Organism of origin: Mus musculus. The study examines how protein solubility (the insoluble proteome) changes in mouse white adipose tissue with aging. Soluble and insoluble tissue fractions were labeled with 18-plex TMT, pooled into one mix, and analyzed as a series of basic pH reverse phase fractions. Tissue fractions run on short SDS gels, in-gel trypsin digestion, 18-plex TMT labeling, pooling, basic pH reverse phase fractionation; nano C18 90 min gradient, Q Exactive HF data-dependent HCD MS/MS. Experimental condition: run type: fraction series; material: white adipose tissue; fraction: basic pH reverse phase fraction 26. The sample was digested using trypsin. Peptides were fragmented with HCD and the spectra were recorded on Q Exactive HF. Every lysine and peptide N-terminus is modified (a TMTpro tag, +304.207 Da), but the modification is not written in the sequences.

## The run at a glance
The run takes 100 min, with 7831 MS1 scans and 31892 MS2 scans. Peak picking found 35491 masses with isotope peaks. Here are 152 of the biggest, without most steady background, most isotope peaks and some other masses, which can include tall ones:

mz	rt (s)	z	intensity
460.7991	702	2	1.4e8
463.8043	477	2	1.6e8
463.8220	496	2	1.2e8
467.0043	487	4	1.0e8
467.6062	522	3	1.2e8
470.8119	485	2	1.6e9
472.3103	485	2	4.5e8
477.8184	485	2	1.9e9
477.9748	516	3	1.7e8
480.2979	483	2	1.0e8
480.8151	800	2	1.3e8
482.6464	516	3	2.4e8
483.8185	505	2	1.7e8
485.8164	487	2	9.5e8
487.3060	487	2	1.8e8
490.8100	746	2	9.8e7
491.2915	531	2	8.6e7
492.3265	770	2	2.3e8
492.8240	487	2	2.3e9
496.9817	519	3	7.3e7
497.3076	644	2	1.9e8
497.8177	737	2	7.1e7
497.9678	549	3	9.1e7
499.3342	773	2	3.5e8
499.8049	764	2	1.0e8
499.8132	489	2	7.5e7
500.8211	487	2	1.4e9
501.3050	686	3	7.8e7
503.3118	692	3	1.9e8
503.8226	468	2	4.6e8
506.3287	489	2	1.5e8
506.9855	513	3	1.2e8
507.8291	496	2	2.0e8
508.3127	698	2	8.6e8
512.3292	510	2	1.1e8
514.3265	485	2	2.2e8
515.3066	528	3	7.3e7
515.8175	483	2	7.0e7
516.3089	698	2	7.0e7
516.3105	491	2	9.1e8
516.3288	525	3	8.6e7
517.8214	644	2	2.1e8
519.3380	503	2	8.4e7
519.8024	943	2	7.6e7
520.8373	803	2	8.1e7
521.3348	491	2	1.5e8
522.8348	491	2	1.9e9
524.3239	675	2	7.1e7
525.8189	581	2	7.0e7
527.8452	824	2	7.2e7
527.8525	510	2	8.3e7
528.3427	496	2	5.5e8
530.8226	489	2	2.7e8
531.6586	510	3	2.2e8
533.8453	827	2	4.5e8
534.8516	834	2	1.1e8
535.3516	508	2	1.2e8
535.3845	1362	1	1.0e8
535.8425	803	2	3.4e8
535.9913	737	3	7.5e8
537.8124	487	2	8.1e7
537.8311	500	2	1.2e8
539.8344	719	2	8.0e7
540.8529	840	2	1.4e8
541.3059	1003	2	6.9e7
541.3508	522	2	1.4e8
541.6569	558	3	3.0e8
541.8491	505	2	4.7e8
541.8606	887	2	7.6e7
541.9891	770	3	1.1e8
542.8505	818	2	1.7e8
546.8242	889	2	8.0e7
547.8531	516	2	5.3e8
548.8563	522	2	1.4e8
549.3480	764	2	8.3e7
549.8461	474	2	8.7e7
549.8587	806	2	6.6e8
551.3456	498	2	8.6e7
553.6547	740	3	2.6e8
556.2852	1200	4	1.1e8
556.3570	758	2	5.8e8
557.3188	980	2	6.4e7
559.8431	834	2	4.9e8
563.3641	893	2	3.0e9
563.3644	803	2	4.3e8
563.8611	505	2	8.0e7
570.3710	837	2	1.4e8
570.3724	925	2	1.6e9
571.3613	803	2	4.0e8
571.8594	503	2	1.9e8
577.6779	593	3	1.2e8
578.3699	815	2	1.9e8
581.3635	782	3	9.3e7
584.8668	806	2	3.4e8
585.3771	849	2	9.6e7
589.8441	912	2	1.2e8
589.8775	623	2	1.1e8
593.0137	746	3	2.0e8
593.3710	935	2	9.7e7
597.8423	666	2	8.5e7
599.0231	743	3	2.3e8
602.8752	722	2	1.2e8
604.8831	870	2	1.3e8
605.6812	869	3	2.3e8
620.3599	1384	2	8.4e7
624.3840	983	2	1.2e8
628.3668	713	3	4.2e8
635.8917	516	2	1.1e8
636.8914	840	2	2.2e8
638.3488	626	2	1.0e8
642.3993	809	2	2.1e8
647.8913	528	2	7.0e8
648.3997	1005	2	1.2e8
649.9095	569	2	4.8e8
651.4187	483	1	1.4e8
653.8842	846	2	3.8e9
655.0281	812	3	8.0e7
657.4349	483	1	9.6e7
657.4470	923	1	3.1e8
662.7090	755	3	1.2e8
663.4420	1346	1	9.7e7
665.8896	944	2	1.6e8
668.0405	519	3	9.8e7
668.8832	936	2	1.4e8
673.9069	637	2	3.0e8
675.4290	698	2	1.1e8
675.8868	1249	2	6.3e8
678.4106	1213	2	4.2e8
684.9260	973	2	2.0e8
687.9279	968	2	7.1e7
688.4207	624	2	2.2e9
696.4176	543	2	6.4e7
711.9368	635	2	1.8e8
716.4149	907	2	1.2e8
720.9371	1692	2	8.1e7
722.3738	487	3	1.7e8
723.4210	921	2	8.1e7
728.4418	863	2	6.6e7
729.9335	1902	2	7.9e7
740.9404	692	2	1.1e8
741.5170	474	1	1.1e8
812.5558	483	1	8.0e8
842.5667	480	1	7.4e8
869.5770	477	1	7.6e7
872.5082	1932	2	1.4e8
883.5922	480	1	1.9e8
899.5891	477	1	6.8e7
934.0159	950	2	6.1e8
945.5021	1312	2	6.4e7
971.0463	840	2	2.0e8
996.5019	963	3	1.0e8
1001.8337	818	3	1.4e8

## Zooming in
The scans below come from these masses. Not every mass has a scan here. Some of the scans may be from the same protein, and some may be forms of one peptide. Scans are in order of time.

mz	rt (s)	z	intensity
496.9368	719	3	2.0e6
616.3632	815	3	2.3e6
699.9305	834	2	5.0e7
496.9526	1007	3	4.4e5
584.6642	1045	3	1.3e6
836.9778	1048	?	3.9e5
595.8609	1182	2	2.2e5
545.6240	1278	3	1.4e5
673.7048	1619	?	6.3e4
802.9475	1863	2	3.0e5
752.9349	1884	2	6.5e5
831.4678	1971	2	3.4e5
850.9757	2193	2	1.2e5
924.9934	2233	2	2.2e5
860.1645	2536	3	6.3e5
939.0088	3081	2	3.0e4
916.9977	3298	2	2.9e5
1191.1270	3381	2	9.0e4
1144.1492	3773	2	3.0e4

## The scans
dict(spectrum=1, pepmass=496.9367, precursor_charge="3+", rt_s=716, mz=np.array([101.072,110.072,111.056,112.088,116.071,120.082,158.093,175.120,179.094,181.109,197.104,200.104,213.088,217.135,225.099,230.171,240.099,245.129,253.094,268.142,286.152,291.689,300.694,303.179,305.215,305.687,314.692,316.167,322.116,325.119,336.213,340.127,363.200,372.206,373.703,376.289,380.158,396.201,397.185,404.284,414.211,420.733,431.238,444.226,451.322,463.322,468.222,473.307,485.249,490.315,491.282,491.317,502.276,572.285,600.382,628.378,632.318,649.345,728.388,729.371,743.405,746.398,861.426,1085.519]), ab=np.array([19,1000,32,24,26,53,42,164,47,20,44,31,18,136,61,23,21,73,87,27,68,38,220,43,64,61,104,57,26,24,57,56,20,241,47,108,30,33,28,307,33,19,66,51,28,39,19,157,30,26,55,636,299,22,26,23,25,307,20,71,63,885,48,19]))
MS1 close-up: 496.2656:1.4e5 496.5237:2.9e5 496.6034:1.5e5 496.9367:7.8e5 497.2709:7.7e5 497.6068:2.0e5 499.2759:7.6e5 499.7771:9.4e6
Ion assignments:
- 175.120: y1
- 303.179: y2
- 431.238: y3
- 502.276: y4
- 649.345: y5
- 746.398: y6
- 373.703: y6++
- 861.426: y7
- 1085.519: y9
- 404.284: b1
- 491.317: b2
- 628.378: b3
- 314.692: b3++
- 743.405: b4
- 372.206: b4++
- 420.733: b5++
- 158.093: y1-NH3
- 286.152: y2-NH3
- 414.211: y3-NH3
- 485.249: y4-NH3
- 632.318: y5-NH3
- 729.371: y6-NH3
- 473.307: b2-H2O
- 305.687: b3-H2O++
- 363.200: b4-H2O++
- 376.289: a1
- 463.322: a2
- 600.382: a3
- 197.104: internal SH-CO
- 200.104: internal AQ
- 213.088: internal DP
- 217.135: internal PF-CO
- 225.099: internal SH
- 245.129: internal PF
- 253.094: internal HD
- 316.167: internal PFA
- 322.116: internal SHD-H2O
- 340.127: internal SHD
- 444.226: internal PFAQ
- 572.285: internal PFAQQ
- 101.072: imm(Q)
- 110.072: imm(H)
- 112.088: imm(R-NH3)
- 120.082: imm(F)
- 305.215: cleaved tag
Top hit: VSHDPFAQQR (0.99)
From: Receptor-interacting serine/threonine-protein kinase 1 (Ripk1, Q60855)

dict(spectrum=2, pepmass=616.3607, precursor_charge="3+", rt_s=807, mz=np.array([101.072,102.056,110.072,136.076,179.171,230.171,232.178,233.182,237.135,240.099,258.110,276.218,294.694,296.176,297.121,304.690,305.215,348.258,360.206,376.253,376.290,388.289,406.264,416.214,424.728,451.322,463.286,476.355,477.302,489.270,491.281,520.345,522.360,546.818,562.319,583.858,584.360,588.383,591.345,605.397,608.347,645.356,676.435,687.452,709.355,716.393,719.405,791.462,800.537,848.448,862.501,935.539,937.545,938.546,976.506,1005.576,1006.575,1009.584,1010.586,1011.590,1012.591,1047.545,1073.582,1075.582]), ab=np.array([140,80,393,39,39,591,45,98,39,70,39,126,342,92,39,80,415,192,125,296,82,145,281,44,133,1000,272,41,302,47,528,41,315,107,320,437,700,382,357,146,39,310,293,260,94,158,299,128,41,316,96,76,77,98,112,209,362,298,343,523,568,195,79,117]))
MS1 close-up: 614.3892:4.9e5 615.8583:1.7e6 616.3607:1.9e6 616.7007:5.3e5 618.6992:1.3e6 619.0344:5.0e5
Ion assignments:
- 451.322: y1
- 588.383: y2
- 294.694: y2++
- 687.452: y3
- 800.537: y4
- 406.264: b1
- 477.302: b2
- 591.345: b3
- 719.405: b4
- 848.448: b5
- 976.506: b6
- 1047.545: b7
- 101.072: imm(Q)
- 102.056: imm(E)
- 110.072: imm(H)
- 305.215: cleaved tag
Top hit: TANQEQAIVHK (0.90)
From: Protein-lysine N-trimethyltransferase SMYD5 (Smyd5, Q3TYX3)

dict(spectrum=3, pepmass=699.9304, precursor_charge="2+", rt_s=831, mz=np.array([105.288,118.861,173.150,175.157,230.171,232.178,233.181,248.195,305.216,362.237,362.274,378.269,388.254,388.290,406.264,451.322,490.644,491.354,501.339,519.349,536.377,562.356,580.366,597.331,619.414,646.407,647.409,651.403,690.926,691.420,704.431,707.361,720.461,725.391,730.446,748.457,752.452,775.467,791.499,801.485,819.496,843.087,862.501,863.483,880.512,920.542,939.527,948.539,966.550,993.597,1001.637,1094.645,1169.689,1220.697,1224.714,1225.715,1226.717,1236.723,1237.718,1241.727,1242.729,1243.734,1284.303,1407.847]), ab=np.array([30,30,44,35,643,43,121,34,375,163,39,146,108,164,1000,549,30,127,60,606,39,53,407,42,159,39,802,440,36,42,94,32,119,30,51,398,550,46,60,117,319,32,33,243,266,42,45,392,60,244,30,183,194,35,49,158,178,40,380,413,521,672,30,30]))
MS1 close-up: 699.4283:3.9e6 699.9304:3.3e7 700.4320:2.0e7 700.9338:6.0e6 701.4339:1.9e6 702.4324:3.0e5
Ion assignments:
- 451.322: y1
- 580.366: y2
- 651.403: y3
- 752.452: y4
- 880.512: y5
- 993.597: y6
- 406.264: b1
- 519.349: b2
- 647.409: b3
- 748.457: b4
- 819.496: b5
- 948.539: b6
- 562.356: y2-H2O
- 862.501: y5-H2O
- 863.483: y5-NH3
- 501.339: b2-H2O
- 730.446: b4-H2O
- 801.485: b5-H2O
- 378.269: a1
- 491.354: a2
- 619.414: a3
- 720.461: a4
- 791.499: a5
- 920.542: a6
- 690.926: p-H2O++
- 691.420: p-NH3++
- 305.216: cleaved tag
Top hit: TIQTAEK (0.99)
From: ATP-binding cassette sub-family D member 2 (Abcd2, Q61285)

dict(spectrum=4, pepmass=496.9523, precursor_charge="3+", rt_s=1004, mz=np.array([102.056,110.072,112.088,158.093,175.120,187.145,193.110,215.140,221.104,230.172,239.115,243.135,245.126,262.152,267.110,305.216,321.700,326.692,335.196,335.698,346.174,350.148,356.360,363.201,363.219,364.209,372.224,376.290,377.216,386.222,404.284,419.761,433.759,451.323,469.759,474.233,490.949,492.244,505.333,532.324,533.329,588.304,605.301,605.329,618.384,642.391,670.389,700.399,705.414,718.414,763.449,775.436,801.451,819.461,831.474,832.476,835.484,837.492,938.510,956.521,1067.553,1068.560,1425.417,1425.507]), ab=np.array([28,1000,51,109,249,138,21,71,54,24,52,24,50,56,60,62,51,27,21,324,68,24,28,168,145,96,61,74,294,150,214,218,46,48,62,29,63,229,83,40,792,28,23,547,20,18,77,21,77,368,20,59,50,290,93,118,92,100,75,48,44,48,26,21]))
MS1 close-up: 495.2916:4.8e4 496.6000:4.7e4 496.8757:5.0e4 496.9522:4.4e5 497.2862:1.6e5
Ion assignments:
- 175.120: y1
- 262.152: y2
- 363.201: y3
- 492.244: y4
- 605.329: y5
- 718.414: y6
- 819.461: y7
- 956.521: y8
- 404.284: b1
- 533.329: b2
- 670.389: b3
- 335.698: b3++
- 386.222: b4++
- 158.093: y1-NH3
- 245.126: y2-NH3
- 346.174: y3-NH3
- 474.233: y4-H2O
- 588.304: y5-NH3
- 700.399: y6-H2O
- 801.451: y7-H2O
- 938.510: y8-H2O
- 469.759: y8-H2O++
- 1067.553: y9-H2O
- 326.692: b3-H2O++
- 377.216: b4-H2O++
- 433.759: b5-H2O++
- 376.290: a1
- 505.333: a2
- 642.391: a3
- 490.949: p-H2O+++
- 187.145: internal TL-CO
- 215.140: internal TL
- 221.104: internal HT-H2O
- 239.115: internal HT
- 243.135: internal LE
- 267.110: internal EH
- 102.056: imm(E)
- 110.072: imm(H)
- 112.088: imm(R-NH3)
- 305.216: cleaved tag
- 1068.560: y9-H2O isotope
Top hit: VEHTLLETSR (0.99)
From: KN motif and ankyrin repeat domain-containing protein 3 (Kank3, Q9Z1P7)

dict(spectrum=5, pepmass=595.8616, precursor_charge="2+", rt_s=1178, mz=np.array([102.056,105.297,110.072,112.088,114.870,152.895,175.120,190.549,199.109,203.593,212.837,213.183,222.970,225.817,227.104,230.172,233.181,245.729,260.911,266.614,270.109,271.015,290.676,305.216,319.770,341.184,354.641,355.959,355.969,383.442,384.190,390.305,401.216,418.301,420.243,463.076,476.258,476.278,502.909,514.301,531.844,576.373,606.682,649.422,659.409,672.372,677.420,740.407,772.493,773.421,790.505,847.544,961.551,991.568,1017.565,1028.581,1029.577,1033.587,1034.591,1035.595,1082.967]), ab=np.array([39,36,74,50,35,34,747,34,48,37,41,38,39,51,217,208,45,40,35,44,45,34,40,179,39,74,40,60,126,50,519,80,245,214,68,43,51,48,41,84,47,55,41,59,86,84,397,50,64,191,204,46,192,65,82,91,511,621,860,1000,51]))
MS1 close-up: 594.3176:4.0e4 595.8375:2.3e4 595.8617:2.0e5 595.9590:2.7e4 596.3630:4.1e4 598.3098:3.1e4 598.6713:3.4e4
Ion assignments:
- 175.120: y1
- 401.216: y3
- 514.301: y4
- 672.372: y6
- 773.421: y7
- 418.301: b1
- 576.373: b3
- 677.420: b4
- 790.505: b5
- 384.190: y3-NH3
- 659.409: b4-H2O
- 772.493: b5-H2O
- 390.305: a1
- 649.422: a4
- 102.056: imm(E)
- 112.088: imm(R-NH3)
- 305.216: cleaved tag
Top hit: ITGTIPER (0.99)
From: Kinesin-like protein KIF13A (Kif13a, Q9EQW7)

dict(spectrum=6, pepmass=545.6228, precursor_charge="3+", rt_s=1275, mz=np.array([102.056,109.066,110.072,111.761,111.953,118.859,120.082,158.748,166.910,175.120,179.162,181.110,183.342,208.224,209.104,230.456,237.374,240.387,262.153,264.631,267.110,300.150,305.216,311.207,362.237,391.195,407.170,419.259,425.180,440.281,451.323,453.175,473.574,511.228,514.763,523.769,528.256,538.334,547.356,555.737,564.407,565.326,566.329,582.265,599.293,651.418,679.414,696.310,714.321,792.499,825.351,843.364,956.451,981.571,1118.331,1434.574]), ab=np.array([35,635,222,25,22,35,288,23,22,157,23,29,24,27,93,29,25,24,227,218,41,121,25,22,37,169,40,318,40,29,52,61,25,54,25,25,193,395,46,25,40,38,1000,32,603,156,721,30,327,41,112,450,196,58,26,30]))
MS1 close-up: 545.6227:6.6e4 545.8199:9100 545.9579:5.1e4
Ion assignments:
- 175.120: y1
- 262.153: y2
- 391.195: y3
- 528.256: y4
- 264.631: y4++
- 599.293: y5
- 300.150: y5++
- 714.321: y6
- 843.364: y7
- 956.451: y8
- 362.237: b1
- 419.259: b2
- 566.329: b3
- 679.414: b4
- 792.499: b5
- 511.228: y4-NH3
- 582.265: y5-NH3
- 696.310: y6-H2O
- 825.351: y7-H2O
- 538.334: a3
- 651.418: a4
- 181.110: internal AH-CO
- 209.104: internal AH
- 267.110: internal HE
- 425.180: internal AHES
- 453.175: internal EDAH
- 102.056: imm(E)
- 110.072: imm(H)
- 120.082: imm(F)
- 305.216: cleaved tag
Top hit: GGFLIEDAHESR (0.99)
From: Kin of IRRE-like protein 1 (Kirrel1, Q80W68)

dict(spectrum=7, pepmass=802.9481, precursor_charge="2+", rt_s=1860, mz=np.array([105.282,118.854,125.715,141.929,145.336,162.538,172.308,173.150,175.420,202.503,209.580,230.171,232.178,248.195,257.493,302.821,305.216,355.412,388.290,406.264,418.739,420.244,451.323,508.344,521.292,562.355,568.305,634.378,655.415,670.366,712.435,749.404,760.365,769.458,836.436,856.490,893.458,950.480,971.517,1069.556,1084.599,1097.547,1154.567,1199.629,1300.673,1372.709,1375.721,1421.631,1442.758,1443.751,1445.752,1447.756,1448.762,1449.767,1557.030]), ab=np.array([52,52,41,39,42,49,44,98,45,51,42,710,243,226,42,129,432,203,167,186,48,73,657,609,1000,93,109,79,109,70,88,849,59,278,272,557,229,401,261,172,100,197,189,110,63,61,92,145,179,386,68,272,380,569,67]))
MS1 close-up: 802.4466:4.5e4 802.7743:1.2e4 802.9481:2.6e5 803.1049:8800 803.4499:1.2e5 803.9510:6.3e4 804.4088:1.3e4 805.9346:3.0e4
Ion assignments:
- 451.323: y1
- 508.344: y2
- 655.415: y3
- 712.435: y4
- 769.458: y5
- 856.490: y6
- 971.517: y7
- 1084.599: y8
- 1199.629: y9
- 406.264: b1
- 521.292: b2
- 634.378: b3
- 749.404: b4
- 836.436: b5
- 893.458: b6
- 950.480: b7
- 1097.547: b8
- 1154.567: b9
- 1069.556: a8
- 305.216: cleaved tag
Top hit: TDLDSGGFGK (0.99)
From: Receptor-interacting serine/threonine-protein kinase 1 (Ripk1, Q60855)

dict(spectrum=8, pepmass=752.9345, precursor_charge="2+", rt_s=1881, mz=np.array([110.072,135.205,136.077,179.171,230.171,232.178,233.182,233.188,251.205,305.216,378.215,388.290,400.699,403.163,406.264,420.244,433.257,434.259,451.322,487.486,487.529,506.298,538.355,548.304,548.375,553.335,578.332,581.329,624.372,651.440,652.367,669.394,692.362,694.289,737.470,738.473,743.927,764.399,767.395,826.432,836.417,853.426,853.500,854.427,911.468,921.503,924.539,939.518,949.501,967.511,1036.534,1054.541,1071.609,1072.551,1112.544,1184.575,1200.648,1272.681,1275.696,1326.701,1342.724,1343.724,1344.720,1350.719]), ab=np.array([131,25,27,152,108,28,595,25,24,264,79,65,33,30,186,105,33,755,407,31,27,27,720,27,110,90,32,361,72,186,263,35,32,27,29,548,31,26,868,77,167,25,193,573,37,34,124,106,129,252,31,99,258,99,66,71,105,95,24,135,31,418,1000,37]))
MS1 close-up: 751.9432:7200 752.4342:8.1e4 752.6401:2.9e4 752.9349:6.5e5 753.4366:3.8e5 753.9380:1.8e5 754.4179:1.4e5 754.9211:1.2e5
Ion assignments:
- 451.322: y1
- 538.355: y2
- 651.440: y3
- 738.473: y4
- 853.500: y5
- 924.539: y6
- 1071.609: y7
- 434.259: b1
- 581.329: b2
- 652.367: b3
- 767.395: b4
- 854.427: b5
- 967.511: b6
- 1054.541: b7
- 836.417: b5-H2O
- 949.501: b6-H2O
- 1036.534: b7-H2O
- 406.264: a1
- 553.335: a2
- 624.372: a3
- 826.432: a5
- 939.518: a6
- 743.927: p-H2O++
- 305.216: cleaved tag
Top hit: EFADSISK (0.99)
From: A-kinase anchor protein 4 (Akap4, Q60662)

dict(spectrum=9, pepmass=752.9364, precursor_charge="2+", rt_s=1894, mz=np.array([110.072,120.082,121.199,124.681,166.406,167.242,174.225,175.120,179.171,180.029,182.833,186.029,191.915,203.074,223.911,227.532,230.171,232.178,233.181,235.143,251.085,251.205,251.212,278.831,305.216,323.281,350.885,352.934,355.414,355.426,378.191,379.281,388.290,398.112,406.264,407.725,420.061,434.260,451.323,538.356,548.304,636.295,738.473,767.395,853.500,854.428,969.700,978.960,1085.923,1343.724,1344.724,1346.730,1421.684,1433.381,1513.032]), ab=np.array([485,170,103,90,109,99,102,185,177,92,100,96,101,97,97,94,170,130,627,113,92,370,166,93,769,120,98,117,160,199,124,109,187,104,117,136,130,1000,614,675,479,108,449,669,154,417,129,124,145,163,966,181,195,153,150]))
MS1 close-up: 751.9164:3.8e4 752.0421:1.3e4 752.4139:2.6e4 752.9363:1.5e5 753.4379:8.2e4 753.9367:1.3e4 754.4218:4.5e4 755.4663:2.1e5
The same precursor as scan 8 and at about the same time. The peaks in common include scan 8's b1, b4, b5, y1, y2, y4 and y5.
Ion assignments:
- 451.323: y1
- 538.356: y2
- 738.473: y4
- 853.500: y5
- 434.260: b1
- 767.395: b4
- 854.428: b5
- 406.264: a1
- 120.082: imm(F)
- 305.216: cleaved tag
Top hit: EFADSISK (0.99)
From: A-kinase anchor protein 4 (Akap4, Q60662)

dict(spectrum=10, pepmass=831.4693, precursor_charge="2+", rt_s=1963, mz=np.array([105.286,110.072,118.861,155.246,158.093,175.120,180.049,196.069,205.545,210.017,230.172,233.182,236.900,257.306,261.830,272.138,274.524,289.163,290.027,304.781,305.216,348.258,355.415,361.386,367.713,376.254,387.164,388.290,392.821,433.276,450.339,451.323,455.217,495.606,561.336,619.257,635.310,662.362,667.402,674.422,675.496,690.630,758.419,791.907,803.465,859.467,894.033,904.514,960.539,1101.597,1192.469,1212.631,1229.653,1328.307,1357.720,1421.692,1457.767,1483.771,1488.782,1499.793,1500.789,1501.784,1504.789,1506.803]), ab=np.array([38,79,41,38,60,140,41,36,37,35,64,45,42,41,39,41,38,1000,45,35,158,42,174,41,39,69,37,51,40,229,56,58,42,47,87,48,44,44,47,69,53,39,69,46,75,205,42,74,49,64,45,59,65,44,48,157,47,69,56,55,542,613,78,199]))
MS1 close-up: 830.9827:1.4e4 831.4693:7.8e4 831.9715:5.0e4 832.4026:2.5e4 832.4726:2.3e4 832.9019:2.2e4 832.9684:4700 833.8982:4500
Ion assignments:
- 175.120: y1
- 289.163: y3
- 758.419: y7
- 859.467: y8
- 1101.597: y10
- 1229.653: y11
- 433.276: b1
- 561.336: b2
- 674.422: b3
- 803.465: b4
- 904.514: b5
- 158.093: y1-NH3
- 272.138: y3-NH3
- 387.164: y4-NH3
- 1212.631: y11-NH3
- 305.216: cleaved tag
Top hit: QQLETLQLDGGR (0.99)
From: Keratin, type II cytoskeletal 7 (Krt7, Q9DCV7) (or a close relative)

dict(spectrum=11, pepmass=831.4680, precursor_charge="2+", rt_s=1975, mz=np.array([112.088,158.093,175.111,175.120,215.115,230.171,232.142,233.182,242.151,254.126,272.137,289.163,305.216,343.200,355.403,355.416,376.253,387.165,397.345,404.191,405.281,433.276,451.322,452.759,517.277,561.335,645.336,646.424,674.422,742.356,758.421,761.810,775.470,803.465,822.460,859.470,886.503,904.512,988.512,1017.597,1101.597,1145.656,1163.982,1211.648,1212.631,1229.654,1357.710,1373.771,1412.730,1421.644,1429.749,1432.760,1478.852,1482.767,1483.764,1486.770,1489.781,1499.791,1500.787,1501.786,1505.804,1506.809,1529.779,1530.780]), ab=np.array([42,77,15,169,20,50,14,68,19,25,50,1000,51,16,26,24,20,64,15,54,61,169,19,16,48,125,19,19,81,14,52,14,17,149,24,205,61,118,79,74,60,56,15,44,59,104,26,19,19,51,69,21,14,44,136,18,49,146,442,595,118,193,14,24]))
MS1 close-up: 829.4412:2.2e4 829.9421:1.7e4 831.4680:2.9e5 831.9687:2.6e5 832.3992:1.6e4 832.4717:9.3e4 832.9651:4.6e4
The same precursor as scan 10 and at about the same time. Recurring here: scan 10's b4, b5, y1, y3, y7, y8, y10 and y11.
Ion assignments:
- 175.120: y1
- 232.142: y2
- 289.163: y3
- 404.191: y4
- 517.277: y5
- 645.336: y6
- 758.421: y7
- 859.470: y8
- 988.512: y9
- 1101.597: y10
- 1229.654: y11
- 433.276: b1
- 561.335: b2
- 674.422: b3
- 803.465: b4
- 904.512: b5
- 1017.597: b6
- 1145.656: b7
- 1373.771: b9
- 158.093: y1-NH3
- 215.115: y2-NH3
- 272.137: y3-NH3
- 387.165: y4-NH3
- 1211.648: y11-H2O
- 1212.631: y11-NH3
- 886.503: b5-H2O
- 405.281: a1
- 646.424: a3
- 775.470: a4
- 822.460: p-H2O++
- 242.151: internal QL
- 343.200: internal TLQ
- 112.088: imm(R-NH3)
- 305.216: cleaved tag
Top hit: QQLETLQLDGGR (0.99)
From: Keratin, type II cytoskeletal 7 (Krt7, Q9DCV7) (or a close relative)

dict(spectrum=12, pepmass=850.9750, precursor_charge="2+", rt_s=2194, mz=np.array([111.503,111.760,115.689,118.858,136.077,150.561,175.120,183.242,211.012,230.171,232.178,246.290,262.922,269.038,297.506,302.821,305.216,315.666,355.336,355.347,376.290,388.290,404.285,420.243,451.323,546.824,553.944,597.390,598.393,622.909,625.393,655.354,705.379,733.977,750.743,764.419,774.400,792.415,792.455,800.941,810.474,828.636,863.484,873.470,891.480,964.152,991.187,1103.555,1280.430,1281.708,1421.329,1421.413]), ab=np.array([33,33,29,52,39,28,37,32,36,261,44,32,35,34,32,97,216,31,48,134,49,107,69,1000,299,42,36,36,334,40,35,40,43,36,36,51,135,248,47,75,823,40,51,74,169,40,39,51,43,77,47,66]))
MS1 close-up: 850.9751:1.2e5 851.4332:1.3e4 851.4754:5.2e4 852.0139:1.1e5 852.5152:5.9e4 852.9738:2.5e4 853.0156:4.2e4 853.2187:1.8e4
Ion assignments:
- 451.323: y1
- 598.393: y2
- 810.474: y4
- 1281.708: y9
- 420.243: b1
- 705.379: b4
- 792.415: b5
- 891.480: b6
- 1103.555: b8
- 792.455: y4-H2O
- 774.400: b5-H2O
- 873.470: b6-H2O
- 764.419: a5
- 863.484: a6
- 305.216: cleaved tag
Top hit: DPSTSVPDFK (0.99)
From: Serine/threonine-protein phosphatase 6 regulatory subunit 1 (Ppp6r1, Q7TSI3)

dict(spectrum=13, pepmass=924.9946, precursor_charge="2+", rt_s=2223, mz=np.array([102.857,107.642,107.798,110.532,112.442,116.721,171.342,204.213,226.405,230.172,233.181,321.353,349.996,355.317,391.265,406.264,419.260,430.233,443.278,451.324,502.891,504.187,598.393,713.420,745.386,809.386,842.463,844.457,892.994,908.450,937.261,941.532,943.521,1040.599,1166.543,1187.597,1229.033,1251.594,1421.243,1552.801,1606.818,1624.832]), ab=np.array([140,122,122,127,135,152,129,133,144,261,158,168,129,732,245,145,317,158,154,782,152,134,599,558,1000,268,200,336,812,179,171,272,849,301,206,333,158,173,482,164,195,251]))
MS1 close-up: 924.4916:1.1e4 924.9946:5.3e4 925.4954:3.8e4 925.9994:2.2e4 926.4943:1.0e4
Ion assignments:
- 451.324: y1
- 598.393: y2
- 713.420: y3
- 842.463: y4
- 941.532: y5
- 1040.599: y6
- 419.260: b1
- 809.386: b4
- 908.450: b5
- 1251.594: b8
- 745.386: b4-CH4SO
- 844.457: b5-CH4SO
- 943.521: b6-CH4SO
- 1187.597: b8-CH4SO
- 391.265: a1
- 892.994: p-CH4SO++
Top hit: NM(+15.99)QDVVEDFK (0.99)
From: Keratin, type II cytoskeletal 7 (Krt7, Q9DCV7) (or a close relative)

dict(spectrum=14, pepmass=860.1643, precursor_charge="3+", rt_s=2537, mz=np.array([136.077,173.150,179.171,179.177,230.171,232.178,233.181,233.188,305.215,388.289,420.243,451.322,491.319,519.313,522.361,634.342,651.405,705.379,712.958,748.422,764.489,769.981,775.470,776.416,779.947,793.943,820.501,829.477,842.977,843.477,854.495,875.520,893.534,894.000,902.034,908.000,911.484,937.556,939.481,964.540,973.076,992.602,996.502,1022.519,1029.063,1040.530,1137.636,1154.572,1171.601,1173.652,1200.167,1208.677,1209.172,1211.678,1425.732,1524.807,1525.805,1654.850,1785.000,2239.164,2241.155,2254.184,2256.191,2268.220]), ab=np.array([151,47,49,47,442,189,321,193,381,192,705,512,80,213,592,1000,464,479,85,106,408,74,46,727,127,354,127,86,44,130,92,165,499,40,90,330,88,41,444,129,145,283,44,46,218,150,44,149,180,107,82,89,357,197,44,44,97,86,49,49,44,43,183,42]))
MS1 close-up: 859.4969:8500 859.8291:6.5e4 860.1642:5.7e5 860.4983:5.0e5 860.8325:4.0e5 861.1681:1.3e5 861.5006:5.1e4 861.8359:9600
Ion assignments:
- 451.322: y1
- 522.361: y2
- 651.405: y3
- 764.489: y4
- 893.534: y5
- 992.602: y6
- 712.958: y7++
- 769.981: y8++
- 820.501: y9++
- 902.034: y10++
- 937.556: y11++
- 973.076: y12++
- 420.243: b1
- 519.313: b2
- 634.342: b3
- 705.379: b4
- 776.416: b5
- 939.481: b6
- 1040.530: b7
- 1154.572: b8
- 793.943: b9++
- 843.477: b10++
- 908.000: b11++
- 964.540: b12++
- 1029.063: b13++
- 875.520: y5-H2O
- 1022.519: b7-H2O
- 491.319: a2
- 748.422: a5
- 911.484: a6
- 854.495: p-NH3+++
- 775.470: internal NKVE
- 136.077: imm(Y)
- 305.215: cleaved tag
Top hit: DVDAAYTNKVELEAK (0.99)
From: Keratin, type II cytoskeletal 7 (Krt7, Q9DCV7) (or a close relative)

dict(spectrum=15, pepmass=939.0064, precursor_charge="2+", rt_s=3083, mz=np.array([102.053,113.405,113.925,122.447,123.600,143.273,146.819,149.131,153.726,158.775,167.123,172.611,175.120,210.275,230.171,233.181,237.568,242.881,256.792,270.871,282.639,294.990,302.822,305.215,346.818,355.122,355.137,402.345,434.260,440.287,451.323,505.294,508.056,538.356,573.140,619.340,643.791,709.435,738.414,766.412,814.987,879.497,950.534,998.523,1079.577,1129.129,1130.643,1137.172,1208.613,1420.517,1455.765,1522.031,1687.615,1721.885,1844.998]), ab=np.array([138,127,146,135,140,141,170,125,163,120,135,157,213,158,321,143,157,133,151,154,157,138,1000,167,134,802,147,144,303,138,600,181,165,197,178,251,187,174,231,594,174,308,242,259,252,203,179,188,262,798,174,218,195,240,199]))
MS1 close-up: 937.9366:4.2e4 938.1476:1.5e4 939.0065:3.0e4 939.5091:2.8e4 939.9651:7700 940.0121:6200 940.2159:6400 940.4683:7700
Ion assignments:
- 451.323: y1
- 538.356: y2
- 998.523: y6
- 434.260: b1
- 505.294: b2
- 619.340: b3
- 766.412: b4
- 879.497: b5
- 950.534: b6
- 1079.577: b7
- 1208.613: b8
- 738.414: a4
- 305.215: cleaved tag
Top hit: EANFLAEEMSK (0.99)
From: Kinesin-like protein KIF13A (Kif13a, Q9EQW7)

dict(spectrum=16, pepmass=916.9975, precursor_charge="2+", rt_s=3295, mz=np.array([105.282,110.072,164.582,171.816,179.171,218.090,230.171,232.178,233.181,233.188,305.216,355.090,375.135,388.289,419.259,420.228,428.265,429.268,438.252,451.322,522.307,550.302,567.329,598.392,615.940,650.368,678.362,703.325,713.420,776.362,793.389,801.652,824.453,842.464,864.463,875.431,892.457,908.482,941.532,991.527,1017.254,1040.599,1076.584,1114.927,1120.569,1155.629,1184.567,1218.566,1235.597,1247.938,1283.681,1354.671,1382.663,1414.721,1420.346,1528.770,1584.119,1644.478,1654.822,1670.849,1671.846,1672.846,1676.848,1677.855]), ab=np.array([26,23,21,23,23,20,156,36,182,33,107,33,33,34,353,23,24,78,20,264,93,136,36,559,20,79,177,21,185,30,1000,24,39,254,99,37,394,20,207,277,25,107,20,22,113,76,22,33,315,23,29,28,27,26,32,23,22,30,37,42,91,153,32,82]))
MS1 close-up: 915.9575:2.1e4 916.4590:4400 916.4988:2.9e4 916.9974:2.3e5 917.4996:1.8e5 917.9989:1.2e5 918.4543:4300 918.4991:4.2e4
Against scan 13, the neutral mass is about 15.99 Da lighter. Recurring here: scan 13's b1, y1, y2, y3, y4, y5 and y6. Shifted by that mass: that scan's b4 to 793.389, b5 to 892.457, b8 to 1235.597.
Ion assignments:
- 451.322: y1
- 598.392: y2
- 713.420: y3
- 842.464: y4
- 941.532: y5
- 1040.599: y6
- 1155.629: y7
- 1283.681: y8
- 1414.721: y9
- 419.259: b1
- 550.302: b2
- 678.362: b3
- 793.389: b4
- 892.457: b5
- 991.527: b6
- 1120.569: b7
- 1235.597: b8
- 1382.663: b9
- 824.453: y4-H2O
- 776.362: b4-NH3
- 875.431: b5-NH3
- 1218.566: b8-NH3
- 522.307: a2
- 650.368: a3
- 864.463: a5
- 1354.671: a9
- 908.482: p-NH3++
- 375.135: internal MQD
- 305.216: cleaved tag
Top hit: NMQDVVEDFK (0.99)
From: Keratin, type II cytoskeletal 7 (Krt7, Q9DCV7) (or a close relative)

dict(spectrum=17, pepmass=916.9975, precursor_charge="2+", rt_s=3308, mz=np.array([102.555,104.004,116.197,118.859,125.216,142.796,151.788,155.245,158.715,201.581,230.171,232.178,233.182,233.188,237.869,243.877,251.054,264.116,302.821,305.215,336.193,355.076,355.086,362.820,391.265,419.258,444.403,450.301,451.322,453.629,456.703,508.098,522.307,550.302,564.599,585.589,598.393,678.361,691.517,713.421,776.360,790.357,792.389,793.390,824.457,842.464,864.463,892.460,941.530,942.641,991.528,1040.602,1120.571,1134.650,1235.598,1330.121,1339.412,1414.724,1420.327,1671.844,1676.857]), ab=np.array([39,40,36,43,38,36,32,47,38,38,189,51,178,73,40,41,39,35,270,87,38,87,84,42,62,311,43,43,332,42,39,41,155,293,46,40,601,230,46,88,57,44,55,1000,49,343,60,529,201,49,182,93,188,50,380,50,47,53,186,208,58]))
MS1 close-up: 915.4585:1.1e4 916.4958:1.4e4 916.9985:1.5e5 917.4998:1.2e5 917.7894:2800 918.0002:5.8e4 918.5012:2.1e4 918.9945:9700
Same precursor as scan 16 and at about the same time. Shared peaks include scan 16's b8, y1, y2, y3, y4, y5, y6 and y9.
Ion assignments:
- 451.322: y1
- 598.393: y2
- 713.421: y3
- 842.464: y4
- 941.530: y5
- 1040.602: y6
- 1414.724: y9
- 419.258: b1
- 550.302: b2
- 678.361: b3
- 793.390: b4
- 892.460: b5
- 991.528: b6
- 1120.571: b7
- 1235.598: b8
- 824.457: y4-H2O
- 776.360: b4-NH3
- 391.265: a1
- 522.307: a2
- 864.463: a5
- 305.215: cleaved tag
Top hit: NMQDVVEDFK (0.99)
From: Keratin, type II cytoskeletal 7 (Krt7, Q9DCV7) (or a close relative)

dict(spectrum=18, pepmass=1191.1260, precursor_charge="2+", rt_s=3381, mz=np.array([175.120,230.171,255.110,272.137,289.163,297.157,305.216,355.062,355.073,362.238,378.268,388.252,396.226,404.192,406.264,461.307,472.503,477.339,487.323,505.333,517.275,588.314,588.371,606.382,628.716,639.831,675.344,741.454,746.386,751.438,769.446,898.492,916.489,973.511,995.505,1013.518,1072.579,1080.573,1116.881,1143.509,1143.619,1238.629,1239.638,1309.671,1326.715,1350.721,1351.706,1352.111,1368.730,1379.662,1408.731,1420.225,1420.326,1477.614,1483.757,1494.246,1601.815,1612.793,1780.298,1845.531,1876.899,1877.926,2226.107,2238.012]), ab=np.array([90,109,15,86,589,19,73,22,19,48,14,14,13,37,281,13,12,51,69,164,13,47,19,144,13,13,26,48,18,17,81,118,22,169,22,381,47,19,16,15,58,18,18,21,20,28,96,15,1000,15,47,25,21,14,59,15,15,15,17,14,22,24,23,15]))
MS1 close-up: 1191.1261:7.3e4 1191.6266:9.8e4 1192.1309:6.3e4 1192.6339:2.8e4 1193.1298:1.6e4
Ion assignments:
- 175.120: y1
- 289.163: y2
- 404.192: y3
- 517.275: y4
- 588.314: y5
- 675.344: y6
- 746.386: y7
- 916.489: y9
- 973.511: y10
- 1072.579: y11
- 1143.619: y12
- 1368.730: y14
- 1483.757: y15
- 1612.793: y16
- 1876.899: y18
- 406.264: b1
- 505.333: b2
- 606.382: b3
- 769.446: b4
- 898.492: b5
- 1013.518: b6
- 1238.629: b8
- 1309.671: b9
- 1408.731: b10
- 272.137: y2-NH3
- 1350.721: y14-H2O
- 1351.706: y14-NH3
- 487.323: b2-H2O
- 588.371: b3-H2O
- 751.438: b4-H2O
- 995.505: b6-H2O
- 378.268: a1
- 477.339: a2
- 741.454: a4
- 297.157: internal PQA
- 396.226: internal PQAV
- 305.216: cleaved tag
- 1239.638: b8 isotope
Top hit: TVTYEDPQAVGGLASALDNR (0.99)
From: TOM1-like protein 2 (Tom1l2, Q5SRX1)

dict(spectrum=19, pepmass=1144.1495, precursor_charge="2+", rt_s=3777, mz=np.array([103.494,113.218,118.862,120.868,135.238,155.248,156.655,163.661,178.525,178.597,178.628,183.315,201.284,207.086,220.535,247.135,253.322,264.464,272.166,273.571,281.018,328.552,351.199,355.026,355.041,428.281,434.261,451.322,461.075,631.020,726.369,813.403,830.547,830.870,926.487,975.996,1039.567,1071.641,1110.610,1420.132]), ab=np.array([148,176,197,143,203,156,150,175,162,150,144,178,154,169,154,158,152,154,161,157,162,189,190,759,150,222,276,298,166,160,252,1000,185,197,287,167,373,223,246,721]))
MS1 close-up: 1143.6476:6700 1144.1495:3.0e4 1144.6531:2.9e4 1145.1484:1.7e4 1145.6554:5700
Ion assignments:
- 451.322: y1
- 434.261: b1
- 726.369: b3
- 813.403: b4
- 926.487: b5
- 1039.567: b6
- 1110.610: b7
Top hit: EYESIIAIQENELK (0.99)
From: Nucleobindin-2 (Nucb2, P81117)

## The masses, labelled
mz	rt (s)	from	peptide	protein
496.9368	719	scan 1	VSHDPFAQQR	Ripk1
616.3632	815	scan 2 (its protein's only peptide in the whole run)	TANQEQAIVHK	Smyd5 (rests on one peptide)
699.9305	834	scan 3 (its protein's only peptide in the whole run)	TIQTAEK	Abcd2 (rests on one peptide)
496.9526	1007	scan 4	VEHTLLETSR	Kank3
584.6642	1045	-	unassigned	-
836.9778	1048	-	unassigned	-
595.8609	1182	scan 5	ITGTIPER	Kif13a
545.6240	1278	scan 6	GGFLIEDAHESR	Kirrel1
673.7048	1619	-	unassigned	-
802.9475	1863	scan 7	TDLDSGGFGK	Ripk1
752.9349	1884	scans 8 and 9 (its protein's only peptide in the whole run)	EFADSISK	Akap4 (rests on one peptide)
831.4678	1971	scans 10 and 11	QQLETLQLDGGR	Krt7 (or a close relative)
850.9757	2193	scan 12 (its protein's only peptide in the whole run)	DPSTSVPDFK	Ppp6r1 (rests on one peptide)
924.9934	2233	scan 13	NM(+15.99)QDVVEDFK	Krt7 (or a close relative)
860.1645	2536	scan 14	DVDAAYTNKVELEAK	Krt7 (or a close relative)
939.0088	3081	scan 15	EANFLAEEMSK	Kif13a
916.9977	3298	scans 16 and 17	NMQDVVEDFK	Krt7 (or a close relative)
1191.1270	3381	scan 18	TVTYEDPQAVGGLASALDNR	Tom1l2
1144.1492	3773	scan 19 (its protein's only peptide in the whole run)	EYESIIAIQENELK	Nucb2 (rests on one peptide)

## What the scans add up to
- Scans 1 and 7: 2 peptides of Receptor-interacting serine/threonine-protein kinase 1 (Ripk1, Q60855). These scans cover residues 21-30 and 414-423 of its 656 residues.
- Scans 5 and 15: 2 peptides of Kinesin-like protein KIF13A (Kif13a, Q9EQW7). These scans cover residues 691-701 and 830-837 of its 1749 residues.
- Scans 10, 11, 13, 14, 16 and 17: 3 peptides of Keratin, type II cytoskeletal 7 (Krt7, Q9DCV7). These scans cover residues 144-155, 162-171 and 194-208 of its 457 residues.